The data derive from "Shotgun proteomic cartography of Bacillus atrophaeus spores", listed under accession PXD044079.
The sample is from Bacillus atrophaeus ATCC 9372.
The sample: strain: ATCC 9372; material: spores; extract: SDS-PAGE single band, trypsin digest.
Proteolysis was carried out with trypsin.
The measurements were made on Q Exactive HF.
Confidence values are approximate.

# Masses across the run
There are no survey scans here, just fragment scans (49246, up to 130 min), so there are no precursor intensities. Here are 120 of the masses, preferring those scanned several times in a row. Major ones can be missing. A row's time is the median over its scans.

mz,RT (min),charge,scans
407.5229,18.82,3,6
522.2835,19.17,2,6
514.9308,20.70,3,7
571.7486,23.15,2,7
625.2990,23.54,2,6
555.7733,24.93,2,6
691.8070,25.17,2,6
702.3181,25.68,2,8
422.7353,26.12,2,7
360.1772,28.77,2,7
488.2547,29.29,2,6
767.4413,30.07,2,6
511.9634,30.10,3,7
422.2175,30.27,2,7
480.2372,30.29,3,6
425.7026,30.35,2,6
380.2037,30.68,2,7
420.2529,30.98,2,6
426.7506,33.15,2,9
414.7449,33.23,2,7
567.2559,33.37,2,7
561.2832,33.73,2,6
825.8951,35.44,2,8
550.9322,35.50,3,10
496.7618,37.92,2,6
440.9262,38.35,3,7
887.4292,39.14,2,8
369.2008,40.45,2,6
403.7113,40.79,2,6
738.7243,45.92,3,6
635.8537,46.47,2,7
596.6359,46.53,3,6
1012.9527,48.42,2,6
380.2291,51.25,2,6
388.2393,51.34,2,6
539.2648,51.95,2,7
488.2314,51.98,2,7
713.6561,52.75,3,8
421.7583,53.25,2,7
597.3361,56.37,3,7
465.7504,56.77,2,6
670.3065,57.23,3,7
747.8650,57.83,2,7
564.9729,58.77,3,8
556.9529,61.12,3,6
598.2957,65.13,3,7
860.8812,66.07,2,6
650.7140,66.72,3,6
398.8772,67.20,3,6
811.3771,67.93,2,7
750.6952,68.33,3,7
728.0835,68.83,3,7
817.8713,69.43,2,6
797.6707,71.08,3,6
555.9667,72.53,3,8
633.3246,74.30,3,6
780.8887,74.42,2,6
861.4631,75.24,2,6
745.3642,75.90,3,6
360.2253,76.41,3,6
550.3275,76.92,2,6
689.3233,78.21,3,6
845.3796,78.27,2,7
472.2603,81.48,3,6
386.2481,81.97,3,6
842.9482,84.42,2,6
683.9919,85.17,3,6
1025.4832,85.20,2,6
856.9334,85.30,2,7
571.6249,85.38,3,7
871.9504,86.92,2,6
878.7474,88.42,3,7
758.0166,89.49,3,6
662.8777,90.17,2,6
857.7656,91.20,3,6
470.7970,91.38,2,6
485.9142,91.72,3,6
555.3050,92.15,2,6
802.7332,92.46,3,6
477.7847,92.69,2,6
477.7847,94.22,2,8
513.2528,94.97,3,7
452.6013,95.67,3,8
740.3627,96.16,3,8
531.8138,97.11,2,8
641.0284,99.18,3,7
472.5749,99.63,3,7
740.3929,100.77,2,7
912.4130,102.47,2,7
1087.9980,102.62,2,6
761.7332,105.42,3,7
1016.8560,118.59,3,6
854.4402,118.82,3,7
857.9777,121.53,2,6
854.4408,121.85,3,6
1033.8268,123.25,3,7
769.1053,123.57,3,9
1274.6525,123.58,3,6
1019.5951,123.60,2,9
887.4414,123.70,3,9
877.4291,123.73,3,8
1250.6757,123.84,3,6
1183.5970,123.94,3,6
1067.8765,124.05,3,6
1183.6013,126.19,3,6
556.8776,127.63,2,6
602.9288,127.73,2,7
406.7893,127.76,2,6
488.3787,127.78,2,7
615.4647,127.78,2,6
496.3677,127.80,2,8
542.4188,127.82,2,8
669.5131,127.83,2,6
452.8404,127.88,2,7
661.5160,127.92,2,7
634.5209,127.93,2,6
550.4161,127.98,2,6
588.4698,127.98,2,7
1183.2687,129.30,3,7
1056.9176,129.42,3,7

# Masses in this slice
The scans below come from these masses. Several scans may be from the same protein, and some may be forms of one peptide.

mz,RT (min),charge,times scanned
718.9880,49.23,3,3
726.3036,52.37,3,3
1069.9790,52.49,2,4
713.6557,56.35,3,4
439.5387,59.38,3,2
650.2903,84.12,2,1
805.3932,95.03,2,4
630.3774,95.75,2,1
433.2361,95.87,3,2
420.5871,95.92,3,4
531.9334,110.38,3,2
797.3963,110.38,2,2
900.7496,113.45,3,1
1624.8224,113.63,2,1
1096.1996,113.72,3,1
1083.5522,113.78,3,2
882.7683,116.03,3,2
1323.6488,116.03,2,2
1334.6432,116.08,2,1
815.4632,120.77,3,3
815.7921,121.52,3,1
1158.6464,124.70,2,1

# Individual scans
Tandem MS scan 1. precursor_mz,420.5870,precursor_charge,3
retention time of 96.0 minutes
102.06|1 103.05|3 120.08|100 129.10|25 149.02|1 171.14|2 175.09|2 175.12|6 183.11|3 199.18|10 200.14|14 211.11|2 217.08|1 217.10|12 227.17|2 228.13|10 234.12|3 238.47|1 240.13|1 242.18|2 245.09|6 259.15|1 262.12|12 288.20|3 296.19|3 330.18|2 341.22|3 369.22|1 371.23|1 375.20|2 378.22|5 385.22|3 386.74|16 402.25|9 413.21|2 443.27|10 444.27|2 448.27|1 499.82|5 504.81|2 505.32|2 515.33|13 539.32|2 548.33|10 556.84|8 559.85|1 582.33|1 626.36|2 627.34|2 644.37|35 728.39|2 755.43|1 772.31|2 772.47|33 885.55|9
Best match: FNLIKELNLR (confidence 99%)
Source protein: Spore peptidoglycan hydrolase (BATR1942_18690, A0ABN3ZFU9)
Explained peaks:
102.06|1[imm. E] 103.05|3[?] 120.08|100[imm. F] 129.10|25[?] 149.02|1[?] 171.14|2[?] 175.09|2[?] 175.12|6[y1] 183.11|3[?] 199.18|10[LI-CO internal] 200.14|14[NL-CO internal] 211.11|2[?] 217.08|1[?] 217.10|12[?] 227.17|2[LI internal] 228.13|10[NL internal] 234.12|3[a2] 238.47|1[?] 240.13|1[?] 242.18|2[IK internal] 245.09|6[b2-NH3] 259.15|1[?] 262.12|12[b2] 288.20|3[y2] 296.19|3[?] 330.18|2[?] 341.22|3[NLI internal] 369.22|1[?] 371.23|1[IKE internal] 375.20|2[b3] 378.22|5[y6-NH3(2+)] 385.22|3[y3-NH3] 386.74|16[y6(2+)] 402.25|9[y3] 413.21|2[?] 443.27|10[y7(2+)] 444.27|2[?] 448.27|1[?] 499.82|5[y8(2+)] 504.81|2[?] 505.32|2[?] 515.33|13[y4] 539.32|2[?] 548.33|10[y9-NH3(2+)] 556.84|8[y9(2+)] 559.85|1[?] 582.33|1[?] 626.36|2[y5-H2O] 627.34|2[y5-NH3] 644.37|35[y5] 728.39|2[b6-NH3] 755.43|1[y6-NH3] 772.31|2[?] 772.47|33[y6] 885.55|9[y7]

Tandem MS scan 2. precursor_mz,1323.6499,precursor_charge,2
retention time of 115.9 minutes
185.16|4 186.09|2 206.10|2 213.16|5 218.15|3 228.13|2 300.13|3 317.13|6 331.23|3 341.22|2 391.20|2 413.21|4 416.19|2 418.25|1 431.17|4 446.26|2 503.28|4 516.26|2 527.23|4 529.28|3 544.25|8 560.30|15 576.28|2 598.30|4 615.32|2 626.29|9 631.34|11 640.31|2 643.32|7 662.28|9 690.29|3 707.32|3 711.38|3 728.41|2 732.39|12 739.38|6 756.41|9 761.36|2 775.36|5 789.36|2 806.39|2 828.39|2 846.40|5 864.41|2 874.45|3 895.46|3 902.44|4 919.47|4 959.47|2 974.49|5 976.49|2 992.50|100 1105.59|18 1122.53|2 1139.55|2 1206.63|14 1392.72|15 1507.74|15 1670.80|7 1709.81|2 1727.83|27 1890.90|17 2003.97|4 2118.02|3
Best match: IVMGQNLYGYDWTLPYTAGGDLAK (confidence 99%)
Source protein: Spore peptidoglycan hydrolase (BATR1942_18690, A0ABN3ZFU9)
Explained peaks:
185.16|4[a2] 186.09|2[GQ internal] 206.10|2[?] 213.16|5[b2] 218.15|3[y2] 228.13|2[NL internal] 300.13|3[GQN internal] 317.13|6[MGQ internal] 331.23|3[y3] 341.22|2[?] 391.20|2[NLY internal] 413.21|4[GQNL internal] 416.19|2[VMGQ internal] 418.25|1[?] 431.17|4[MGQN internal] 446.26|2[y4] 503.28|4[y5] 516.26|2[?] 527.23|4[?] 529.28|3[b5] 544.25|8[?] 560.30|15[y6] 576.28|2[?] 598.30|4[?] 615.32|2[a6] 626.29|9[b6-NH3] 631.34|11[y7] 640.31|2[?] 643.32|7[b6] 662.28|9[?] 690.29|3[?] 707.32|3[?] 711.38|3[?] 728.41|2[a7] 732.39|12[y8] 739.38|6[b7-NH3] 756.41|9[b7] 761.36|2[?] 775.36|5[?] 789.36|2[?] 806.39|2[?] 828.39|2[?] 846.40|5[?] 864.41|2[y16(2+)] 874.45|3[?] 895.46|3[y9] 902.44|4[b8-NH3] 919.47|4[b8] 959.47|2[b9-NH3] 974.49|5[y10-H2O] 976.49|2[b9] 992.50|100[y10] 1105.59|18[y11] 1122.53|2[b10-NH3] 1139.55|2[b10] 1206.63|14[y12] 1392.72|15[y13] 1507.74|15[y14] 1670.80|7[y15] 1709.81|2[y16-H2O] 1727.83|27[y16] 1890.90|17[y17] 2003.97|4[y18] 2118.02|3[y19]

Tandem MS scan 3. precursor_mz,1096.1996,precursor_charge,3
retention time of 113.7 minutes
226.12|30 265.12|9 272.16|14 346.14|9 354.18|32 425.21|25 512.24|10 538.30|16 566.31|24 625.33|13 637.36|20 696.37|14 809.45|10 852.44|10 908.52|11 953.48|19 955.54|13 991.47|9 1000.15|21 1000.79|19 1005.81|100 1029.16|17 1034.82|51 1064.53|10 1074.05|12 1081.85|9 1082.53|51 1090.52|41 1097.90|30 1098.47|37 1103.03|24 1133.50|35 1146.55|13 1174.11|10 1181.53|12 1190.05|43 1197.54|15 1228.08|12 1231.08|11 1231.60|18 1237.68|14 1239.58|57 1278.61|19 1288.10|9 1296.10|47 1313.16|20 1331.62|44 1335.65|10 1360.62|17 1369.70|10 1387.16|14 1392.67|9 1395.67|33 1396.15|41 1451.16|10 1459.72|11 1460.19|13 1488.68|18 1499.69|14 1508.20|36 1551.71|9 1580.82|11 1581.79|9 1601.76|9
Best match: unidentified

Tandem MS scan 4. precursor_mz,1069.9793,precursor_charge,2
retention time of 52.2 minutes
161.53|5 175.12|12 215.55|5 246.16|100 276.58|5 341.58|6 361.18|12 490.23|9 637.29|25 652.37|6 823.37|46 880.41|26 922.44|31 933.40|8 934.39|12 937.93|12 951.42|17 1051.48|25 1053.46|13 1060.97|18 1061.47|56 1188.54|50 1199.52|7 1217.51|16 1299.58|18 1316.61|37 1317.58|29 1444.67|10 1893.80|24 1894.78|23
Best match: YTDSNNKQHEVWFEDAR (confidence 99%)
Source protein: Spore peptidoglycan hydrolase (BATR1942_18690, A0ABN3ZFU9)
Explained peaks:
161.53|5[?] 175.12|12[y1] 215.55|5[?] 246.16|100[y2] 276.58|5[?] 341.58|6[?] 361.18|12[y3] 490.23|9[y4] 637.29|25[y5] 652.37|6[?] 823.37|46[b7] 880.41|26[y14(2+)] 922.44|31[y7] 933.40|8[b8-H2O] 934.39|12[b8-NH3] 937.93|12[y15(2+)] 951.42|17[b8] 1051.48|25[y8] 1053.46|13[?] 1060.97|18[precursor-H2O(2+)] 1061.47|56[precursor-NH3(2+)] 1188.54|50[y9] 1199.52|7[b10-H2O] 1217.51|16[b10] 1299.58|18[b11-NH3] 1316.61|37[?] 1317.58|29[?] 1444.67|10[y11] 1893.80|24[b15] 1894.78|23[?]

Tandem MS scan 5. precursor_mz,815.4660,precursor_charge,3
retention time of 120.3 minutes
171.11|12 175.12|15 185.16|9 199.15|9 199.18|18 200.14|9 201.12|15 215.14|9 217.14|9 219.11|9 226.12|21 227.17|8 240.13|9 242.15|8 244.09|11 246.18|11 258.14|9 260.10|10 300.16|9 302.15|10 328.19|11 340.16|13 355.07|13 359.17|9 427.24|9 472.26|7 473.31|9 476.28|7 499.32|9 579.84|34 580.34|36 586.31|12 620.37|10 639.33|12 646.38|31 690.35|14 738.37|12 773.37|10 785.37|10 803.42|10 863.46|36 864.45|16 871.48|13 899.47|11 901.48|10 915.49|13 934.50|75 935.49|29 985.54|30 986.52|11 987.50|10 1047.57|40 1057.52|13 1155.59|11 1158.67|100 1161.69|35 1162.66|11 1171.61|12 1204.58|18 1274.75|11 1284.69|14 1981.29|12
Best match: KLGLSFPQNWLLIADQFNIVK (confidence 99%)
Source protein: Spore peptidoglycan hydrolase (BATR1942_18690, A0ABN3ZFU9)
Explained peaks:
171.11|12[?] 175.12|15[?] 185.16|9[?] 199.15|9[?] 199.18|18[?] 200.14|9[?] 201.12|15[?] 215.14|9[?] 217.14|9[?] 219.11|9[?] 226.12|21[?] 227.17|8[?] 240.13|9[GLS-H2O internal] 242.15|8[?] 244.09|11[?] 246.18|11[y2] 258.14|9[GLS internal] 260.10|10[?] 300.16|9[?] 302.15|10[?] 328.19|11[?] 340.16|13[PQN internal] 355.07|13[?] 359.17|9[?] 427.24|9[b8-H2O(2+)] 472.26|7[?] 473.31|9[y4] 476.28|7[?] 499.32|9[b5] 579.84|34[?] 580.34|36[?] 586.31|12[b10(2+)] 620.37|10[y5] 639.33|12[?] 646.38|31[b6] 690.35|14[?] 738.37|12[?] 773.37|10[?] 785.37|10[?] 803.42|10[?] 863.46|36[y7] 864.45|16[?] 871.48|13[b8] 899.47|11[?] 901.48|10[?] 915.49|13[?] 934.50|75[y8] 935.49|29[?] 985.54|30[b9] 986.52|11[b17(2+)] 987.50|10[?] 1047.57|40[y9] 1057.52|13[?] 1155.59|11[?] 1158.67|100[?] 1161.69|35[?] 1162.66|11[?] 1171.61|12[b10] 1204.58|18[?] 1274.75|11[?] 1284.69|14[b11] 1981.29|12[?]

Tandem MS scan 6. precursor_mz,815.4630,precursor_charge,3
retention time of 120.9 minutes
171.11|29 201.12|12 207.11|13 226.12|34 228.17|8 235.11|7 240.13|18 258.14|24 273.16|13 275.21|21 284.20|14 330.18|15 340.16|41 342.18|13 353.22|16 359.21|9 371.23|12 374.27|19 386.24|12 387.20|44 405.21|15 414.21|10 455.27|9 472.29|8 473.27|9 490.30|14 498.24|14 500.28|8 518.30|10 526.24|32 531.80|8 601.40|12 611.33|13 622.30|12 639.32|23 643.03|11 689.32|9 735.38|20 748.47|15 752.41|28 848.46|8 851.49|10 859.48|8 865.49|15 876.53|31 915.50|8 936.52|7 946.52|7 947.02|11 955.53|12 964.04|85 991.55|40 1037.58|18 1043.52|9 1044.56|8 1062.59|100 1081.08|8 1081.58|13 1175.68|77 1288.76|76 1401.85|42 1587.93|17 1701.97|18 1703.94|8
Best match: LGLSFPQNWLLIADQFNIVKK (confidence 99%)
Source protein: Spore peptidoglycan hydrolase (BATR1942_18690, A0ABN3ZFU9)
Explained peaks:
171.11|29[b2] 201.12|12[LS internal] 207.11|13[SF-CO internal] 226.12|34[PQ internal] 228.17|8[VK internal] 235.11|7[SF internal] 240.13|18[GLS-H2O internal] 258.14|24[GLS internal] 273.16|13[?] 275.21|21[y2] 284.20|14[b3] 330.18|15[?] 340.16|41[PQN internal] 342.18|13[?] 353.22|16[b4-H2O] 359.21|9[?] 371.23|12[b4] 374.27|19[y3] 386.24|12[?] 387.20|44[?] 405.21|15[GLSF internal] 414.21|10[NWL internal] 455.27|9[?] 472.29|8[?] 473.27|9[?] 490.30|14[a5] 498.24|14[?] 500.28|8[b5-H2O] 518.30|10[b5] 526.24|32[PQNW internal] 531.80|8[y9(2+)] 601.40|12[y5] 611.33|13[?] 622.30|12[?] 639.32|23[PQNWL internal] 643.03|11[?] 689.32|9[?] 735.38|20[?] 748.47|15[y6] 752.41|28[PQNWLL internal] 848.46|8[?] 851.49|10[y14(2+)] 859.48|8[?] 865.49|15[?] 876.53|31[y7] 915.50|8[?] 936.52|7[?] 946.52|7[?] 947.02|11[?] 955.53|12[y16-NH3(2+)] 964.04|85[y16(2+)] 991.55|40[y8] 1037.58|18[y17(2+)] 1043.52|9[b9] 1044.56|8[?] 1062.59|100[y9] 1081.08|8[y18(2+)] 1081.58|13[y18(2+)+i] 1175.68|77[y10] 1288.76|76[y11] 1401.85|42[y12] 1587.93|17[y13] 1701.97|18[y14] 1703.94|8[?]

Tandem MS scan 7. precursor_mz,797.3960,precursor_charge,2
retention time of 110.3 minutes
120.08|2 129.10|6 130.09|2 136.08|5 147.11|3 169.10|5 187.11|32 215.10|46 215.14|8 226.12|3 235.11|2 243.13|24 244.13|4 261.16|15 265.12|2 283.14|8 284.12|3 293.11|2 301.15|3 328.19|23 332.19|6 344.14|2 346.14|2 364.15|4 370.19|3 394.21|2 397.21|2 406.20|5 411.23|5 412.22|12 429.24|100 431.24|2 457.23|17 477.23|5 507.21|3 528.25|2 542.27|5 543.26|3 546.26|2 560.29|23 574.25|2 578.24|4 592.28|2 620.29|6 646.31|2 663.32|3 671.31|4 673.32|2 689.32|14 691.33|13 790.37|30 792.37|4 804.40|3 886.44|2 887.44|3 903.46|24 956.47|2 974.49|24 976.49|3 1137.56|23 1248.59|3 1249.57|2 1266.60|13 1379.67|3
Best match: DVIEYALTEMPANK (confidence 99%)
Source protein: Spore peptidoglycan hydrolase (BATR1942_18690, A0ABN3ZFU9)
Explained peaks:
120.08|2[?] 129.10|6[y1-H2O] 130.09|2[y1-NH3] 136.08|5[imm. Y] 147.11|3[y1] 169.10|5[PA internal] 187.11|32[a2] 215.10|46[b2] 215.14|8[LT internal] 226.12|3[?] 235.11|2[YA internal] 243.13|24[IE internal] 244.13|4[y2-NH3] 261.16|15[y2] 265.12|2[EY-CO internal] 283.14|8[PAN internal] 284.12|3[?] 293.11|2[EY internal] 301.15|3[?] 328.19|23[b3] 332.19|6[y3] 344.14|2[?] 346.14|2[EYA-H2O internal] 364.15|4[EYA internal] 370.19|3[?] 394.21|2[?] 397.21|2[?] 406.20|5[IEY internal] 411.23|5[y4-H2O] 412.22|12[y4-NH3] 429.24|100[y4] 431.24|2[?] 457.23|17[b4] 477.23|5[IEYA internal] 507.21|3[?] 528.25|2[?] 542.27|5[?] 543.26|3[y5-NH3] 546.26|2[?] 560.29|23[y5] 574.25|2[?] 578.24|4[?] 592.28|2[?] 620.29|6[b5] 646.31|2[?] 663.32|3[?] 671.31|4[?] 673.32|2[b6-H2O] 689.32|14[y6] 691.33|13[b6] 790.37|30[y7] 792.37|4[?] 804.40|3[?] 886.44|2[?] 887.44|3[?] 903.46|24[y8] 956.47|2[?] 974.49|24[y9] 976.49|3[?] 1137.56|23[y10] 1248.59|3[y11-H2O] 1249.57|2[y11-NH3] 1266.60|13[y11] 1379.67|3[?]

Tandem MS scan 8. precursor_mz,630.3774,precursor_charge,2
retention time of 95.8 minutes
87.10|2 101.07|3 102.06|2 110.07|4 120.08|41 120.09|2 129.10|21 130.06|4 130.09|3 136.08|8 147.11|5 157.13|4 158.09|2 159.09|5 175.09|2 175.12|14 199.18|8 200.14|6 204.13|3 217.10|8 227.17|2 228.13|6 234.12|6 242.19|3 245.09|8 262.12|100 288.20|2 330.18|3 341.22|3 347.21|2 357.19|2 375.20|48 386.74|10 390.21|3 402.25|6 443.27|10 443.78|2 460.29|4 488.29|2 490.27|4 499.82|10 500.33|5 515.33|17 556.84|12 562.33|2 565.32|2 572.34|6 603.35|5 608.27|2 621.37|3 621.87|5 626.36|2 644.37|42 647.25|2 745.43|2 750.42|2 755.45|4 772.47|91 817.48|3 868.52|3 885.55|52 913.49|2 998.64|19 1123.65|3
The same neutral mass as scan 1, at another charge and at about the same time. Shared peaks include scan 1's y3, y4, y5, y6, y6(2+), y7, y8(2+) and y9(2+).
Best match: FNLIKELNLR (confidence 99%)
Source protein: Spore peptidoglycan hydrolase (BATR1942_18690, A0ABN3ZFU9)
Explained peaks:
87.10|2[?] 101.07|3[?] 102.06|2[imm. E] 110.07|4[?] 120.08|41[imm. F] 120.09|2[?] 129.10|21[?] 130.06|4[?] 130.09|3[?] 136.08|8[?] 147.11|5[?] 157.13|4[?] 158.09|2[y1-NH3] 159.09|5[?] 175.09|2[?] 175.12|14[y1] 199.18|8[LI-CO internal] 200.14|6[NL-CO internal] 204.13|3[?] 217.10|8[?] 227.17|2[LI internal] 228.13|6[NL internal] 234.12|6[a2] 242.19|3[IK internal] 245.09|8[b2-NH3] 262.12|100[b2] 288.20|2[y2] 330.18|3[?] 341.22|3[NLI internal] 347.21|2[a3] 357.19|2[?] 375.20|48[b3] 386.74|10[y6(2+)] 390.21|3[?] 402.25|6[y3] 443.27|10[?] 443.78|2[?] 460.29|4[a4] 488.29|2[b4] 490.27|4[?] 499.82|10[y8(2+)] 500.33|5[?] 515.33|17[y4] 556.84|12[y9(2+)] 562.33|2[?] 565.32|2[?] 572.34|6[?] 603.35|5[?] 608.27|2[?] 621.37|3[precursor-H2O(2+)] 621.87|5[precursor-NH3(2+)] 626.36|2[y5-H2O] 644.37|42[y5] 647.25|2[?] 745.43|2[b6] 750.42|2[?] 755.45|4[?] 772.47|91[y6] 817.48|3[?] 868.52|3[y7-NH3] 885.55|52[y7] 913.49|2[?] 998.64|19[y8] 1123.65|3[?]

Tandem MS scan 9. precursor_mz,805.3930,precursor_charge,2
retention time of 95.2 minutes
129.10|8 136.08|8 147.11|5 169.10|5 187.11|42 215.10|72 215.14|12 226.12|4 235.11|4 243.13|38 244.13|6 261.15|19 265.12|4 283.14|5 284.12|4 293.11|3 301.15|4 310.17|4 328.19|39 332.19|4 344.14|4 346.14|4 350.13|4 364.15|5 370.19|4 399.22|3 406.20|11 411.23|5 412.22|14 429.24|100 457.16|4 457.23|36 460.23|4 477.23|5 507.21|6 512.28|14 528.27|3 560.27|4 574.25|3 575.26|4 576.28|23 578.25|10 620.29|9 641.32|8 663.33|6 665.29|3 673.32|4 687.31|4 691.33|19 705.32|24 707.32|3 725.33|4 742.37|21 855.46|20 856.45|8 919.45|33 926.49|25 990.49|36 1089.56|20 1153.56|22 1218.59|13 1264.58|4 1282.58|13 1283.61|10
Relative to scan 7, the neutral mass is about 15.99 Da heavier. Recurring here: scan 7's b3, b4, b5, b6, y1, y2, y3 and y4. Moved by the same mass: scan 7's y5 to 576.28, y6 to 705.32, y8 to 919.45, y9 to 990.49, y10 to 1153.56.
Best match: DVIEYALTEM(+15.99)PANK (confidence 99%)
Source protein: Spore peptidoglycan hydrolase (BATR1942_18690, A0ABN3ZFU9)
Explained peaks:
129.10|8[y1-H2O] 136.08|8[imm. Y] 147.11|5[y1] 169.10|5[PA internal] 187.11|42[a2] 215.10|72[b2] 215.14|12[LT internal] 226.12|4[?] 235.11|4[YA internal] 243.13|38[IE internal] 244.13|6[y2-NH3] 261.15|19[y2] 265.12|4[EY-CO internal] 283.14|5[PAN internal] 284.12|4[?] 293.11|3[EY internal] 301.15|4[?] 310.17|4[b3-H2O] 328.19|39[b3] 332.19|4[y3] 344.14|4[?] 346.14|4[EYA-H2O internal] 350.13|4[?] 364.15|5[EYA internal] 370.19|4[?] 399.22|3[?] 406.20|11[IEY internal] 411.23|5[?] 412.22|14[y4-NH3] 429.24|100[y4] 457.16|4[?] 457.23|36[b4] 460.23|4[y8(2+)] 477.23|5[IEYA internal] 507.21|6[?] 512.28|14[y5-CH4SO] 528.27|3[?] 560.27|4[?] 574.25|3[?] 575.26|4[?] 576.28|23[y5] 578.25|10[?] 620.29|9[b5] 641.32|8[y6-CH4SO] 663.33|6[a6] 665.29|3[?] 673.32|4[b6-H2O] 687.31|4[y6-H2O] 691.33|19[b6] 705.32|24[y6] 707.32|3[?] 725.33|4[?] 742.37|21[y7-CH4SO] 855.46|20[?] 856.45|8[?] 919.45|33[y8] 926.49|25[y9-CH4SO] 990.49|36[y9] 1089.56|20[y10-CH4SO] 1153.56|22[y10] 1218.59|13[y11-CH4SO] 1264.58|4[y11-H2O] 1282.58|13[?] 1283.61|10[?]

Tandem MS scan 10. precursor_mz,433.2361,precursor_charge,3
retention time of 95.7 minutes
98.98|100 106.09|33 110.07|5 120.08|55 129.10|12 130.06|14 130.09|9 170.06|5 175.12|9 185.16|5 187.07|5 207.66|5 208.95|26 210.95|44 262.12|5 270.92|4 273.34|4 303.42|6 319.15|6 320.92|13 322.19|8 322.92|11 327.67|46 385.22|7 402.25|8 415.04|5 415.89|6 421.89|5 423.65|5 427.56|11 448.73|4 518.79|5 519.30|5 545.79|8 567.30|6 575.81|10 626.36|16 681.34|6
Best match: FNLIKELNLR + a calcium ion in place of two protons (+37.947 Da) (site open) (confidence 40%) / something unlisted (confidence 60%)
Source protein: Spore peptidoglycan hydrolase (BATR1942_18690, A0ABN3ZFU9), if the peptide is right
Explained peaks:
98.98|100[?] 106.09|33[?] 110.07|5[?] 120.08|55[imm. F] 129.10|12[?] 130.06|14[?] 130.09|9[?] 170.06|5[?] 175.12|9[y1] 185.16|5[?] 187.07|5[?] 207.66|5[?] 208.95|26[?] 210.95|44[?] 262.12|5[b2] 270.92|4[?] 273.34|4[?] 303.42|6[?] 319.15|6[?] 320.92|13[?] 322.19|8[?] 322.92|11[?] 327.67|46[?] 385.22|7[y3-NH3] 402.25|8[y3] 415.04|5[?] 415.89|6[?] 421.89|5[?] 423.65|5[?] 427.56|11[precursor-NH3(3+)] 448.73|4[b7(2+)] 518.79|5[y8(2+)] 519.30|5[y8(2+)+i] 545.79|8[?] 567.30|6[y9-NH3(2+)] 575.81|10[y9(2+)] 626.36|16[?] 681.34|6[?]

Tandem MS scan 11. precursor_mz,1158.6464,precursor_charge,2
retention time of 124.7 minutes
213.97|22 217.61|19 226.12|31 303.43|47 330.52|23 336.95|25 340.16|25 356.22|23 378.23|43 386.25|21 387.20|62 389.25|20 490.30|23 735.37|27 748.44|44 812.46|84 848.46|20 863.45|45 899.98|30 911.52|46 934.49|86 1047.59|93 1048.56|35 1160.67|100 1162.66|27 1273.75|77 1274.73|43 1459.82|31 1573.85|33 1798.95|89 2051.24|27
Relative to scan 6, this peptide measures about 128.09 Da lighter. Moved by the same mass: that scan's y7 to 748.44 (y6 here), y8 to 863.45 (y7 here), y9 to 934.49 (y8 here), y10 to 1047.59 (y9 here), y11 to 1160.67 (y10 here).
Best match: LGLSFPQNWLLIADQFNIVK (confidence 90%)
Source protein: Spore peptidoglycan hydrolase (BATR1942_18690, A0ABN3ZFU9)
Explained peaks:
213.97|22[?] 217.61|19[?] 226.12|31[PQ internal] 303.43|47[?] 330.52|23[?] 336.95|25[?] 340.16|25[PQN internal] 356.22|23[?] 378.23|43[?] 386.25|21[?] 387.20|62[?] 389.25|20[?] 490.30|23[?] 735.37|27[?] 748.44|44[y6] 812.46|84[?] 848.46|20[?] 863.45|45[y7] 899.98|30[y15(2+)] 911.52|46[?] 934.49|86[y8] 1047.59|93[y9] 1048.56|35[?] 1160.67|100[y10] 1162.66|27[?] 1273.75|77[y11] 1274.73|43[?] 1459.82|31[y12] 1573.85|33[y13] 1798.95|89[y15] 2051.24|27[?]

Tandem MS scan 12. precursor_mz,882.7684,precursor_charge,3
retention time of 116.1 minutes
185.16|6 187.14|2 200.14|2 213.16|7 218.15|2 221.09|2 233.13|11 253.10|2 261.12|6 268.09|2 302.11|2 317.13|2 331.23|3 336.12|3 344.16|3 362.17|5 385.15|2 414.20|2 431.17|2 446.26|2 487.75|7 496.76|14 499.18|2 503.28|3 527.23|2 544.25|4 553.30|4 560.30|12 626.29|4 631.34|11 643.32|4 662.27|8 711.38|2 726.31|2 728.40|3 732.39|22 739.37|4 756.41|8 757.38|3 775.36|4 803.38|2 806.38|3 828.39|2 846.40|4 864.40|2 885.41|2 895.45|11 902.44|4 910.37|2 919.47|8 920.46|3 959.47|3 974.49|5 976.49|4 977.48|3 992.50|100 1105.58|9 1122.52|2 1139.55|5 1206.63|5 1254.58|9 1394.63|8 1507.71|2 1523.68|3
The same neutral mass as scan 2, in a different charge state and at about the same time. Recurring here: scan 2's y5, y6, y7, y8, y9, y10, y11 and y12.
Best match: IVMGQNLYGYDWTLPYTAGGDLAK (confidence 99%)
Source protein: Spore peptidoglycan hydrolase (BATR1942_18690, A0ABN3ZFU9)
Explained peaks:
185.16|6[a2] 187.14|2[?] 200.14|2[y2-H2O] 213.16|7[b2] 218.15|2[y2] 221.09|2[YG internal] 233.13|11[PY-CO internal] 253.10|2[?] 261.12|6[PY internal] 268.09|2[?] 302.11|2[DW internal] 317.13|2[MGQ internal] 331.23|3[y3] 336.12|3[GYD internal] 344.16|3[PYT-H2O internal] 362.17|5[PYT internal] 385.15|2[?] 414.20|2[?] 431.17|2[MGQN internal] 446.26|2[y4] 487.75|7[y10-H2O(2+)] 496.76|14[y10(2+)] 499.18|2[YGYD internal] 503.28|3[y5] 527.23|2[?] 544.25|4[?] 553.30|4[y11(2+)] 560.30|12[y6] 626.29|4[b6-NH3] 631.34|11[y7] 643.32|4[b6] 662.27|8[?] 711.38|2[?] 726.31|2[?] 728.40|3[?] 732.39|22[y8] 739.37|4[b7-NH3] 756.41|8[b7] 757.38|3[?] 775.36|4[?] 803.38|2[?] 806.38|3[?] 828.39|2[?] 846.40|4[?] 864.40|2[?] 885.41|2[?] 895.45|11[y9] 902.44|4[b8-NH3] 910.37|2[?] 919.47|8[b8] 920.46|3[?] 959.47|3[b9-NH3] 974.49|5[y10-H2O] 976.49|4[b9] 977.48|3[?] 992.50|100[y10] 1105.58|9[y11] 1122.52|2[b10-NH3] 1139.55|5[b10] 1206.63|5[y12] 1254.58|9[b11] 1394.63|8[?] 1507.71|2[?] 1523.68|3[b13-H2O]

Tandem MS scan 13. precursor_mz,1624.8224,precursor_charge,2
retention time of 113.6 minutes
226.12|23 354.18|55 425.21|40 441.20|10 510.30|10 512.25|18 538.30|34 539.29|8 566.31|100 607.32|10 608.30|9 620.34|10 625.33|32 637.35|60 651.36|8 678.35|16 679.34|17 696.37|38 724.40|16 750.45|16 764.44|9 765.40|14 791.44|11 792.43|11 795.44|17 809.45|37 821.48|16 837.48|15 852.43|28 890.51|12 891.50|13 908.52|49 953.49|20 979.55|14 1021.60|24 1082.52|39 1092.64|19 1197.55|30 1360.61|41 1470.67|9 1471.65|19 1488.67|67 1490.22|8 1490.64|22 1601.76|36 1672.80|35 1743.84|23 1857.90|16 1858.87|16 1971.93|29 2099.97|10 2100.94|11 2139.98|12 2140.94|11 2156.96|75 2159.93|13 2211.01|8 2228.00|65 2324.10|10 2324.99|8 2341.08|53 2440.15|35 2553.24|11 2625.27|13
Best match: ALSPQQAIVLAGQNNAAIQYDETSQAPFFR (confidence 99%)
Source protein: Spore peptidoglycan hydrolase (BATR1942_18690, A0ABN3ZFU9)
Explained peaks:
226.12|23[PQ internal] 354.18|55[PQQ internal] 425.21|40[PQQA internal] 441.20|10[?] 510.30|10[?] 512.25|18[?] 538.30|34[PQQAI internal] 539.29|8[?] 566.31|100[y4] 607.32|10[b6-H2O] 608.30|9[b6-NH3] 620.34|10[?] 625.33|32[b6] 637.35|60[?] 651.36|8[?] 678.35|16[b7-H2O] 679.34|17[b7-NH3] 696.37|38[b7] 724.40|16[?] 750.45|16[?] 764.44|9[?] 765.40|14[y6] 791.44|11[b8-H2O] 792.43|11[b8-NH3] 795.44|17[?] 809.45|37[b8] 821.48|16[?] 837.48|15[?] 852.43|28[y7] 890.51|12[b9-H2O] 891.50|13[b9-NH3] 908.52|49[b9] 953.49|20[y8] 979.55|14[?] 1021.60|24[b10] 1082.52|39[y9] 1092.64|19[b11] 1197.55|30[y10] 1360.61|41[y11] 1470.67|9[y12-H2O] 1471.65|19[y12-NH3] 1488.67|67[y12] 1490.22|8[?] 1490.64|22[?] 1601.76|36[y13] 1672.80|35[y14] 1743.84|23[y15] 1857.90|16[?] 1858.87|16[?] 1971.93|29[y17] 2099.97|10[y18] 2100.94|11[?] 2139.98|12[y19-NH3] 2140.94|11[?] 2156.96|75[?] 2159.93|13[?] 2211.01|8[y20-NH3] 2228.00|65[?] 2324.10|10[y21-NH3] 2324.99|8[?] 2341.08|53[?] 2440.15|35[?] 2553.24|11[?] 2625.27|13[?]

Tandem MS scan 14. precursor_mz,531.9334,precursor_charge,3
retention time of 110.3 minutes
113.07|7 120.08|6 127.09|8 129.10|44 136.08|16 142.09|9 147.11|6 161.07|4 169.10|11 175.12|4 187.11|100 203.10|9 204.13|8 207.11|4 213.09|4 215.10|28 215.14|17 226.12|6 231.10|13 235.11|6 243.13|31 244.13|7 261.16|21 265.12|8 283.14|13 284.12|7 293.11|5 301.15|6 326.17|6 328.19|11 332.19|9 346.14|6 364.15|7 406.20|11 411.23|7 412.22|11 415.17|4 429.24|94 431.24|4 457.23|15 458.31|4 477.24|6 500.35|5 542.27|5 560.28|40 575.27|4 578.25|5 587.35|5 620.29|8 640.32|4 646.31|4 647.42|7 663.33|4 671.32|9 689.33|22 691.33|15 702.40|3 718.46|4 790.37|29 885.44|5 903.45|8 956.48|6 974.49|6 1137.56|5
Same neutral mass as scan 7, in a different charge state and at about the same time. Shared peaks include scan 7's y3, y4, y5, y6, y7, y8, y9 and y10.
Best match: DVIEYALTEMPANK (confidence 99%)
Source protein: Spore peptidoglycan hydrolase (BATR1942_18690, A0ABN3ZFU9)
Explained peaks:
113.07|7[?] 120.08|6[?] 127.09|8[?] 129.10|44[y1-H2O] 136.08|16[imm. Y] 142.09|9[?] 147.11|6[y1] 161.07|4[?] 169.10|11[PA internal] 175.12|4[?] 187.11|100[a2] 203.10|9[TE-CO internal] 204.13|8[?] 207.11|4[YA-CO internal] 213.09|4[TE-H2O internal] 215.10|28[b2] 215.14|17[?] 226.12|6[?] 231.10|13[TE internal] 235.11|6[YA internal] 243.13|31[IE internal] 244.13|7[y2-NH3] 261.16|21[y2] 265.12|8[EY-CO internal] 283.14|13[PAN internal] 284.12|7[?] 293.11|5[EY internal] 301.15|6[?] 326.17|6[?] 328.19|11[b3] 332.19|9[y3] 346.14|6[EYA-H2O internal] 364.15|7[EYA internal] 406.20|11[IEY internal] 411.23|7[y4-H2O] 412.22|11[y4-NH3] 415.17|4[?] 429.24|94[y4] 431.24|4[?] 457.23|15[b4] 458.31|4[?] 477.24|6[?] 500.35|5[?] 542.27|5[?] 560.28|40[y5] 575.27|4[?] 578.25|5[?] 587.35|5[?] 620.29|8[b5] 640.32|4[?] 646.31|4[?] 647.42|7[?] 663.33|4[?] 671.32|9[y6-H2O] 689.33|22[y6] 691.33|15[b6] 702.40|3[?] 718.46|4[?] 790.37|29[y7] 885.44|5[y8-H2O] 903.45|8[y8] 956.48|6[y9-H2O] 974.49|6[y9] 1137.56|5[y10]

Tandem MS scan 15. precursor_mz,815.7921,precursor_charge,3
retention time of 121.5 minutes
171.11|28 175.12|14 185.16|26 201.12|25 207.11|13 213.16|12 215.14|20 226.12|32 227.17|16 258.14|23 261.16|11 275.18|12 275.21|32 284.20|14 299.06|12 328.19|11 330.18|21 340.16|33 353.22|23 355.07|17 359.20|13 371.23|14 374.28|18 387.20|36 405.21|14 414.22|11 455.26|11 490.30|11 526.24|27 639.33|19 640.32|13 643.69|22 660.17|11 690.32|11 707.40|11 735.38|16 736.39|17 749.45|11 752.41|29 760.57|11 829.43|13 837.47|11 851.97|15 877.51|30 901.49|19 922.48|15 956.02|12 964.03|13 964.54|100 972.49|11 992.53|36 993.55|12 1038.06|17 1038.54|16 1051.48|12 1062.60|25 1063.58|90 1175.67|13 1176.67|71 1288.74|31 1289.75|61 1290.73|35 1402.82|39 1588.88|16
Compared with scan 6, this peptide measures about 0.99 Da heavier. The peaks in common include that scan's b2, b3, b4, y2 and y3. Moved by the same mass: scan 6's y6 to 749.45, y7 to 877.51, y8 to 992.53, y9 to 1063.58, y10 to 1176.67.
Best match: LGLSFPQNWLLIADQFN(+0.98)IVKK (confidence 90%)
Source protein: Spore peptidoglycan hydrolase (BATR1942_18690, A0ABN3ZFU9)
Explained peaks:
171.11|28[b2] 175.12|14[?] 185.16|26[IV-CO internal] 201.12|25[LS internal] 207.11|13[?] 213.16|12[IV internal] 215.14|20[?] 226.12|32[PQ internal] 227.17|16[LL internal] 258.14|23[GLS internal] 261.16|11[?] 275.18|12[?] 275.21|32[y2] 284.20|14[b3] 299.06|12[?] 328.19|11[?] 330.18|21[?] 340.16|33[PQN internal] 353.22|23[b4-H2O] 355.07|17[?] 359.20|13[?] 371.23|14[b4] 374.28|18[y3] 387.20|36[?] 405.21|14[GLSF internal] 414.22|11[NWL internal] 455.26|11[?] 490.30|11[?] 526.24|27[PQNW internal] 639.33|19[?] 640.32|13[?] 643.69|22[?] 660.17|11[?] 690.32|11[?] 707.40|11[?] 735.38|16[?] 736.39|17[?] 749.45|11[y6] 752.41|29[PQNWLL internal] 760.57|11[?] 829.43|13[?] 837.47|11[?] 851.97|15[y14(2+)] 877.51|30[y7] 901.49|19[?] 922.48|15[?] 956.02|12[y16-NH3(2+)] 964.03|13[?] 964.54|100[y16(2+)] 972.49|11[?] 992.53|36[y8] 993.55|12[?] 1038.06|17[y17(2+)] 1038.54|16[?] 1051.48|12[?] 1062.60|25[?] 1063.58|90[y9] 1175.67|13[?] 1176.67|71[y10] 1288.74|31[?] 1289.75|61[y11] 1290.73|35[?] 1402.82|39[y12] 1588.88|16[y13]

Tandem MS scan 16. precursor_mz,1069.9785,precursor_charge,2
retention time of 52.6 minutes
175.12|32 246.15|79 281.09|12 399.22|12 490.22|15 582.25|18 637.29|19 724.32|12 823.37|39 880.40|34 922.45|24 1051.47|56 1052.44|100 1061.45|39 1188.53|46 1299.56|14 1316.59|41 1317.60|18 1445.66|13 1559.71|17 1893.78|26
The same precursor as scan 4 and at about the same time. Shared peaks include that scan's y1, y2, y4, y5, y7, y8, y9 and y14(2+).
Best match: YTDSNNKQHEVWFEDAR (confidence 99%)
Source protein: Spore peptidoglycan hydrolase (BATR1942_18690, A0ABN3ZFU9)
Explained peaks:
175.12|32[y1] 246.15|79[y2] 281.09|12[?] 399.22|12[?] 490.22|15[y4] 582.25|18[?] 637.29|19[y5] 724.32|12[?] 823.37|39[b7] 880.40|34[y14(2+)] 922.45|24[y7] 1051.47|56[y8] 1052.44|100[?] 1061.45|39[precursor-NH3(2+)] 1188.53|46[y9] 1299.56|14[b11-NH3] 1316.59|41[b11] 1317.60|18[?] 1445.66|13[?] 1559.71|17[?] 1893.78|26[b15]

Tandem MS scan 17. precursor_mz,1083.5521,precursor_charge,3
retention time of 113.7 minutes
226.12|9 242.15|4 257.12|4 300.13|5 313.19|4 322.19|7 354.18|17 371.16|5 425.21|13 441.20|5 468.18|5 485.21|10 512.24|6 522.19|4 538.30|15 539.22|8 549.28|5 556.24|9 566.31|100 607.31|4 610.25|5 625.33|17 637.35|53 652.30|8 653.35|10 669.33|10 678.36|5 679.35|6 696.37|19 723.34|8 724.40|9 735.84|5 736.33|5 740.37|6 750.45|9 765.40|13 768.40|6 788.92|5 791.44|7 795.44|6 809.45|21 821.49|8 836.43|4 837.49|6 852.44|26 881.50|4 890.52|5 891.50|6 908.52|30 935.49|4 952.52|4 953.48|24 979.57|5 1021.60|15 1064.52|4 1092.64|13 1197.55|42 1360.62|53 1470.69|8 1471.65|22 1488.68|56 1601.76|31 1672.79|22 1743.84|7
Same neutral mass as scan 13, in a different charge state and at about the same time. Shared peaks include that scan's y7, y8, y10, y11, y12, y13, y14 and y15.
Best match: ALSPQQAIVLAGQNNAAIQYDETSQAPFFR (confidence 99%)
Source protein: Spore peptidoglycan hydrolase (BATR1942_18690, A0ABN3ZFU9)
Explained peaks:
226.12|9[PQ internal] 242.15|4[IQ internal] 257.12|4[QQ internal] 300.13|5[GQN internal] 313.19|4[QAI internal] 322.19|7[y2] 354.18|17[PQQ internal] 371.16|5[?] 425.21|13[PQQA internal] 441.20|5[?] 468.18|5[?] 485.21|10[?] 512.24|6[?] 522.19|4[?] 538.30|15[PQQAI internal] 539.22|8[?] 549.28|5[y4-NH3] 556.24|9[?] 566.31|100[y4] 607.31|4[b6-H2O] 610.25|5[?] 625.33|17[b6] 637.35|53[y5] 652.30|8[?] 653.35|10[?] 669.33|10[?] 678.36|5[b7-H2O] 679.35|6[b7-NH3] 696.37|19[b7] 723.34|8[?] 724.40|9[?] 735.84|5[y12-H2O(2+)] 736.33|5[y12-NH3(2+)] 740.37|6[?] 750.45|9[?] 765.40|13[y6] 768.40|6[?] 788.92|5[?] 791.44|7[b8-H2O] 795.44|6[?] 809.45|21[b8] 821.49|8[?] 836.43|4[?] 837.49|6[?] 852.44|26[y7] 881.50|4[?] 890.52|5[?] 891.50|6[b9-NH3] 908.52|30[b9] 935.49|4[?] 952.52|4[?] 953.48|24[y8] 979.57|5[?] 1021.60|15[b10] 1064.52|4[y9-H2O] 1092.64|13[b11] 1197.55|42[y10] 1360.62|53[y11] 1470.69|8[?] 1471.65|22[y12-NH3] 1488.68|56[y12] 1601.76|31[y13] 1672.79|22[y14] 1743.84|7[y15]

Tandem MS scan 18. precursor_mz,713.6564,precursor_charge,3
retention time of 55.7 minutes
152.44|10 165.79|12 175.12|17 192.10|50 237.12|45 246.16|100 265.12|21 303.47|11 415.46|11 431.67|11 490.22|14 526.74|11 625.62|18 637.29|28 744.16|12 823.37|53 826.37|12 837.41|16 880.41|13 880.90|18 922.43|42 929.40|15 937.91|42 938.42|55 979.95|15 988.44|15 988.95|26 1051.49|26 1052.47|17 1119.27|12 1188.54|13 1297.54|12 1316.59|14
The same neutral mass as scan 4, in a different charge state, but 4 min later. Recurring here: that scan's y2, y4, y5, y7, y8, y9, y14(2+) and y15(2+).
Best match: YTDSNNKQHEVWFEDAR (confidence 99%)
Source protein: Spore peptidoglycan hydrolase (BATR1942_18690, A0ABN3ZFU9)
Explained peaks:
152.44|10[?] 165.79|12[?] 175.12|17[y1] 192.10|50[?] 237.12|45[a2] 246.16|100[y2] 265.12|21[b2] 303.47|11[?] 415.46|11[?] 431.67|11[?] 490.22|14[y4] 526.74|11[?] 625.62|18[y15(3+)] 637.29|28[y5] 744.16|12[?] 823.37|53[b7] 826.37|12[?] 837.41|16[?] 880.41|13[y14(2+)] 880.90|18[b14-H2O(2+)] 922.43|42[y7] 929.40|15[y15-NH3(2+)] 937.91|42[y15(2+)] 938.42|55[y15(2+)+i] 979.95|15[y16-NH3(2+)] 988.44|15[y16(2+)] 988.95|26[y16(2+)+i] 1051.49|26[y8] 1052.47|17[?] 1119.27|12[?] 1188.54|13[y9] 1297.54|12[?] 1316.59|14[b11]

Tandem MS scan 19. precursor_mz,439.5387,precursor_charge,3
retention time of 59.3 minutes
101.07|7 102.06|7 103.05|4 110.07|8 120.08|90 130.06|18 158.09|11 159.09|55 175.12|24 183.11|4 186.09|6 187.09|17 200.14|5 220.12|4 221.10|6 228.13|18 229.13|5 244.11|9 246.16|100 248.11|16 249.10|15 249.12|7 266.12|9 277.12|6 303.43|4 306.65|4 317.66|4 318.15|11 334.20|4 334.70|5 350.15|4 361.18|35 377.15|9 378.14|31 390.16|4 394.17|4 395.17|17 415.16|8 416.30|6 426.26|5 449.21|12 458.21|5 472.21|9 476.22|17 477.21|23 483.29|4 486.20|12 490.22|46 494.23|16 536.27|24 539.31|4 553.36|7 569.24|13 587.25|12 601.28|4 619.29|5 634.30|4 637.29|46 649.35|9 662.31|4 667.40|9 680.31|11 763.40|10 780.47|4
Compared with scan 16, this peptide measures about 822.35 Da lighter. Recurring here: scan 16's y1, y2, y4 and y5. Moved by the same mass: scan 16's b11 to 494.23 (b4 here).
Best match: QHEVWFEDAR (confidence 99%)
Source protein: Spore peptidoglycan hydrolase (BATR1942_18690, A0ABN3ZFU9)
Explained peaks:
101.07|7[a1] 102.06|7[imm. E] 103.05|4[?] 110.07|8[imm. H] 120.08|90[imm. F] 130.06|18[?] 158.09|11[y1-NH3] 159.09|55[imm. W] 175.12|24[y1] 183.11|4[?] 186.09|6[?] 187.09|17[?] 200.14|5[?] 220.12|4[?] 221.10|6[?] 228.13|18[?] 229.13|5[y2-NH3] 244.11|9[?] 246.16|100[y2] 248.11|16[b2-H2O] 249.10|15[b2-NH3] 249.12|7[FE-CO internal] 266.12|9[b2] 277.12|6[FE internal] 303.43|4[?] 306.65|4[?] 317.66|4[?] 318.15|11[?] 334.20|4[?] 334.70|5[?] 350.15|4[?] 361.18|35[y3] 377.15|9[b3-H2O] 378.14|31[b3-NH3] 390.16|4[?] 394.17|4[?] 395.17|17[b3] 415.16|8[?] 416.30|6[?] 426.26|5[?] 449.21|12[?] 458.21|5[?] 472.21|9[y4-H2O] 476.22|17[b4-H2O] 477.21|23[b4-NH3] 483.29|4[?] 486.20|12[?] 490.22|46[y4] 494.23|16[b4] 536.27|24[?] 539.31|4[?] 553.36|7[?] 569.24|13[?] 587.25|12[?] 601.28|4[?] 619.29|5[?] 634.30|4[?] 637.29|46[y5] 649.35|9[?] 662.31|4[b5-H2O] 667.40|9[?] 680.31|11[b5] 763.40|10[?] 780.47|4[?]

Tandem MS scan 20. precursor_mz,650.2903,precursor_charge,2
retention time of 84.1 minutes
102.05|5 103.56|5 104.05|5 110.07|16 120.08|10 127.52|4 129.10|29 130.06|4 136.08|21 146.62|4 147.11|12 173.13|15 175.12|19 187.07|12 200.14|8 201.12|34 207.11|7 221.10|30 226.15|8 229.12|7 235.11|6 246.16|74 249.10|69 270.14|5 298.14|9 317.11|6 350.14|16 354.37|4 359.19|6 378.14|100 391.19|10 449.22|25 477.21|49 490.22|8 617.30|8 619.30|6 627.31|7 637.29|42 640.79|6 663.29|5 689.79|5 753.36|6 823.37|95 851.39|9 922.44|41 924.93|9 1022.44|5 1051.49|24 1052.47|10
Relative to scan 19, this peptide measures about 17.03 Da lighter. The peaks in common include that scan's y1, y2, y4 and y5. Shifted by that mass: scan 19's b2 to 249.10, b3 to 378.14, b4 to 477.21, b5 to 663.29.
Best match: (-17.03)-QHEVWFEDAR (confidence 99%)
Source protein: Spore peptidoglycan hydrolase (BATR1942_18690, A0ABN3ZFU9)
Explained peaks:
102.05|5[imm. E] 103.56|5[?] 104.05|5[?] 110.07|16[imm. H] 120.08|10[imm. F] 127.52|4[?] 129.10|29[?] 130.06|4[?] 136.08|21[?] 146.62|4[?] 147.11|12[?] 173.13|15[?] 175.12|19[y1] 187.07|12[DA internal] 200.14|8[?] 201.12|34[EV-CO internal] 207.11|7[?] 221.10|30[a2] 226.15|8[?] 229.12|7[EV internal] 235.11|6[?] 246.16|74[y2] 249.10|69[b2] 270.14|5[?] 298.14|9[?] 317.11|6[?] 350.14|16[a3] 354.37|4[?] 359.19|6[?] 378.14|100[b3] 391.19|10[?] 449.22|25[a4] 477.21|49[b4] 490.22|8[y4] 617.30|8[?] 619.30|6[?] 627.31|7[?] 637.29|42[y5] 640.79|6[?] 663.29|5[b5] 689.79|5[?] 753.36|6[?] 823.37|95[y6] 851.39|9[?] 922.44|41[y7] 924.93|9[?] 1022.44|5[?] 1051.49|24[y8] 1052.47|10[?]

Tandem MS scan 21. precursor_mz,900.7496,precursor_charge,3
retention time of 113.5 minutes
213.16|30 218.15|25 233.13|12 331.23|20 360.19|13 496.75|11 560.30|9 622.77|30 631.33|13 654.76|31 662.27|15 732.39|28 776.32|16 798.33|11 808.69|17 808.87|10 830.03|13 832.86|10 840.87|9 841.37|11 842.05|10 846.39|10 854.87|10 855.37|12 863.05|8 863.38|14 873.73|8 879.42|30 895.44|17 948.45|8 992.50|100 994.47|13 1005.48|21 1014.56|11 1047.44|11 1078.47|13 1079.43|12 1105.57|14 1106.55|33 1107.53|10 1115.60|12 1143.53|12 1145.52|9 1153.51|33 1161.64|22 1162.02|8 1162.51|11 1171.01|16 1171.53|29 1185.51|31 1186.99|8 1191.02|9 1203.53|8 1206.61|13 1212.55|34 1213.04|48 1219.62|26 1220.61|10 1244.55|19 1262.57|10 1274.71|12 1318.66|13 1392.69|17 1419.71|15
Relative to scan 2, the neutral mass is about 53.94 Da heavier. The peaks in common include scan 2's y3, y6, y7, y8, y9, y11, y12 and y13.
Best match: IVM(+15.99)GQNLYGYDWTLPYTAGGDLAK with a calcium ion in place of two protons (+37.947 Da); the site is not settled (confidence 90%)
Source protein: Spore peptidoglycan hydrolase (BATR1942_18690, A0ABN3ZFU9)
Explained peaks:
213.16|30[b2] 218.15|25[y2] 233.13|12[?] 331.23|20[y3] 360.19|13[b3] 496.75|11[y10(2+)] 560.30|9[y6] 622.77|30[?] 631.33|13[y7] 654.76|31[?] 662.27|15[?] 732.39|28[y8] 776.32|16[?] 798.33|11[?] 808.69|17[?] 808.87|10[?] 830.03|13[y22(3+)] 832.86|10[?] 840.87|9[?] 841.37|11[?] 842.05|10[?] 846.39|10[?] 854.87|10[y15(2+)] 855.37|12[y15(2+)+i] 863.05|8[y23(3+)] 863.38|14[y23(3+)+i] 873.73|8[?] 879.42|30[?] 895.44|17[y9] 948.45|8[?] 992.50|100[b9] 994.47|13[?] 1005.48|21[?] 1014.56|11[?] 1047.44|11[?] 1078.47|13[y19(2+)] 1079.43|12[?] 1105.57|14[y11] 1106.55|33[?] 1107.53|10[?] 1115.60|12[?] 1143.53|12[?] 1145.52|9[?] 1153.51|33[?] 1161.64|22[?] 1162.02|8[y21-H2O(2+)] 1162.51|11[y21-NH3(2+)] 1171.01|16[y21(2+)] 1171.53|29[?] 1185.51|31[?] 1186.99|8[?] 1191.02|9[?] 1203.53|8[?] 1206.61|13[y12] 1212.55|34[?] 1213.04|48[?] 1219.62|26[?] 1220.61|10[?] 1244.55|19[y22(2+)] 1262.57|10[?] 1274.71|12[?] 1318.66|13[?] 1392.69|17[y13] 1419.71|15[?]

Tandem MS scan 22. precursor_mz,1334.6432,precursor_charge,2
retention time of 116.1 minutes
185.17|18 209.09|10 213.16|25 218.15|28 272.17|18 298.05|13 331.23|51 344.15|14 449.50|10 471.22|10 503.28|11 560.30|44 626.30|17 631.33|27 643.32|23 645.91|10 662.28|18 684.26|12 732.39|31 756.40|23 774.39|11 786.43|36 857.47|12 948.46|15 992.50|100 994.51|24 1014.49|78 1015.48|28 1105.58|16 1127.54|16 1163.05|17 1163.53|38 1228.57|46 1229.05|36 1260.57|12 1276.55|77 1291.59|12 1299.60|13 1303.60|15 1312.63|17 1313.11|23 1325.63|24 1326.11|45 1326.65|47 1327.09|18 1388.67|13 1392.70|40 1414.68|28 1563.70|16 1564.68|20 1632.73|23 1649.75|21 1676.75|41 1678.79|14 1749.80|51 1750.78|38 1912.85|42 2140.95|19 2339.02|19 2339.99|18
Against scan 2, this peptide measures about 21.99 Da heavier. Recurring here: that scan's y3, y5, y6, y7, y8, y10, y11 and y13. Shifted by that mass: scan 2's y16 to 1749.80, y17 to 1912.85.
Best match: IVMGQNLYGYDWTLPYTAGGDLAK, carrying a sodium ion in place of a proton (+21.982 Da) at an undetermined site (confidence 90%)
Source protein: Spore peptidoglycan hydrolase (BATR1942_18690, A0ABN3ZFU9)
Explained peaks:
185.17|18[a2] 209.09|10[?] 213.16|25[b2] 218.15|28[y2] 272.17|18[?] 298.05|13[?] 331.23|51[y3] 344.15|14[?] 449.50|10[?] 471.22|10[?] 503.28|11[y5] 560.30|44[y6] 626.30|17[b6-NH3] 631.33|27[y7] 643.32|23[b6] 645.91|10[?] 662.28|18[?] 684.26|12[?] 732.39|31[y8] 756.40|23[b7] 774.39|11[?] 786.43|36[?] 857.47|12[?] 948.46|15[?] 992.50|100[y10] 994.51|24[?] 1014.49|78[?] 1015.48|28[?] 1105.58|16[y11] 1127.54|16[?] 1163.05|17[y21(2+)] 1163.53|38[?] 1228.57|46[y22(2+)] 1229.05|36[?] 1260.57|12[?] 1276.55|77[b11] 1291.59|12[?] 1299.60|13[?] 1303.60|15[?] 1312.63|17[?] 1313.11|23[?] 1325.63|24[precursor-H2O(2+)] 1326.11|45[precursor-NH3(2+)] 1326.65|47[?] 1327.09|18[?] 1388.67|13[?] 1392.70|40[y13] 1414.68|28[?] 1563.70|16[b13] 1564.68|20[?] 1632.73|23[?] 1649.75|21[?] 1676.75|41[b14] 1678.79|14[?] 1749.80|51[y16] 1750.78|38[?] 1912.85|42[y17] 2140.95|19[?] 2339.02|19[?] 2339.99|18[?]

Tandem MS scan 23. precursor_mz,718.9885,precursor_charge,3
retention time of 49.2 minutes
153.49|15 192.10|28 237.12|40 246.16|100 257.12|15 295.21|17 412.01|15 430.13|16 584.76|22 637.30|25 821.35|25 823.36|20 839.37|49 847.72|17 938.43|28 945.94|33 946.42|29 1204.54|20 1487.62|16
Best match: YTDSNNKQHEVW(+15.99)FEDAR (confidence 40%) / something unlisted (confidence 60%)
Source protein: Spore peptidoglycan hydrolase (BATR1942_18690, A0ABN3ZFU9), if the peptide is right
Explained peaks:
153.49|15[?] 192.10|28[?] 237.12|40[a2] 246.16|100[y2] 257.12|15[?] 295.21|17[?] 412.01|15[?] 430.13|16[?] 584.76|22[?] 637.30|25[y5] 821.35|25[y6-H2O] 823.36|20[b7] 839.37|49[y6] 847.72|17[?] 938.43|28[y7] 945.94|33[y15(2+)] 946.42|29[?] 1204.54|20[y9] 1487.62|16[?]

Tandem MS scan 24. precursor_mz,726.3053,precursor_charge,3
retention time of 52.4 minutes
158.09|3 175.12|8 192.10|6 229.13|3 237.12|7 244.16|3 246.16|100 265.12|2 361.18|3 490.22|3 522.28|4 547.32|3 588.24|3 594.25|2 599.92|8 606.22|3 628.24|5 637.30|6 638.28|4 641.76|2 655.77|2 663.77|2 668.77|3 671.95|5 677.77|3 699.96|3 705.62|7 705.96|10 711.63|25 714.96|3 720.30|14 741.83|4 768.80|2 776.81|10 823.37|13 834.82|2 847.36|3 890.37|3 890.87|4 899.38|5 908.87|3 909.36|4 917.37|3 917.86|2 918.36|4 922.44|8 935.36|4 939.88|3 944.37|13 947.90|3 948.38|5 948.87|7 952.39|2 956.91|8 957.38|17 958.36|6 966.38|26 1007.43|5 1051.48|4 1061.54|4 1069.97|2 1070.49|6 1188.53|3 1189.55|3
Best match: no peptide assigned

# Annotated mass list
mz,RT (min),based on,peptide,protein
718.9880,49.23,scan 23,YTDSNNKQHEVW(+15.99)FEDAR (only a guess),"Spore peptidoglycan hydrolase (A0ABN3ZFU9), if the peptide is right"
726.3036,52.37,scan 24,unknown,-
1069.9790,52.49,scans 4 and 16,YTDSNNKQHEVWFEDAR,Spore peptidoglycan hydrolase (A0ABN3ZFU9)
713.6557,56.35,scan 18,YTDSNNKQHEVWFEDAR,Spore peptidoglycan hydrolase (A0ABN3ZFU9)
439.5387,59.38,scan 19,QHEVWFEDAR,Spore peptidoglycan hydrolase (A0ABN3ZFU9)
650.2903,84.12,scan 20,(-17.03)-QHEVWFEDAR,Spore peptidoglycan hydrolase (A0ABN3ZFU9)
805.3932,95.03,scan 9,DVIEYALTEM(+15.99)PANK,Spore peptidoglycan hydrolase (A0ABN3ZFU9)
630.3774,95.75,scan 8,FNLIKELNLR,Spore peptidoglycan hydrolase (A0ABN3ZFU9)
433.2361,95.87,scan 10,FNLIKELNLR + a calcium ion in place of two protons (+37.947 Da) (site open) (only a guess),"Spore peptidoglycan hydrolase (A0ABN3ZFU9), if the peptide is right"
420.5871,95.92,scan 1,FNLIKELNLR,Spore peptidoglycan hydrolase (A0ABN3ZFU9)
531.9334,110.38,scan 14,DVIEYALTEMPANK,Spore peptidoglycan hydrolase (A0ABN3ZFU9)
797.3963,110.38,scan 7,DVIEYALTEMPANK,Spore peptidoglycan hydrolase (A0ABN3ZFU9)
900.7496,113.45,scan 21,"IVM(+15.99)GQNLYGYDWTLPYTAGGDLAK, carrying a calcium ion in place of two protons (+37.947 Da) at an undetermined site",Spore peptidoglycan hydrolase (A0ABN3ZFU9)
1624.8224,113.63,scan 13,ALSPQQAIVLAGQNNAAIQYDETSQAPFFR,Spore peptidoglycan hydrolase (A0ABN3ZFU9)
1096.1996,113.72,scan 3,unknown,-
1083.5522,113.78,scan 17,ALSPQQAIVLAGQNNAAIQYDETSQAPFFR,Spore peptidoglycan hydrolase (A0ABN3ZFU9)
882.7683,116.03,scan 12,IVMGQNLYGYDWTLPYTAGGDLAK,Spore peptidoglycan hydrolase (A0ABN3ZFU9)
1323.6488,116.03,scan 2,IVMGQNLYGYDWTLPYTAGGDLAK,Spore peptidoglycan hydrolase (A0ABN3ZFU9)
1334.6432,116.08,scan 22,"IVMGQNLYGYDWTLPYTAGGDLAK and a sodium ion in place of a proton (+21.982 Da), position not fixed by the fragments",Spore peptidoglycan hydrolase (A0ABN3ZFU9)
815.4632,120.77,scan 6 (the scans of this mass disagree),LGLSFPQNWLLIADQFNIVKK,Spore peptidoglycan hydrolase (A0ABN3ZFU9)
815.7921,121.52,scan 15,LGLSFPQNWLLIADQFN(+0.98)IVKK,Spore peptidoglycan hydrolase (A0ABN3ZFU9)
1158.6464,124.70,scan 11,LGLSFPQNWLLIADQFNIVK,Spore peptidoglycan hydrolase (A0ABN3ZFU9)

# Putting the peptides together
- Scans 1, 2, 4, 5, 6, 7, 8, 9, 11, 12, 13, 14, 15, 16, 17, 18, 19, 20, 21 and 22: 9 peptides of Spore peptidoglycan hydrolase (BATR1942_18690, A0ABN3ZFU9). These scans cover residues 297-381, 387-396 and 402-423 of its 426 residues. Scans 10 and 23 may belong here too.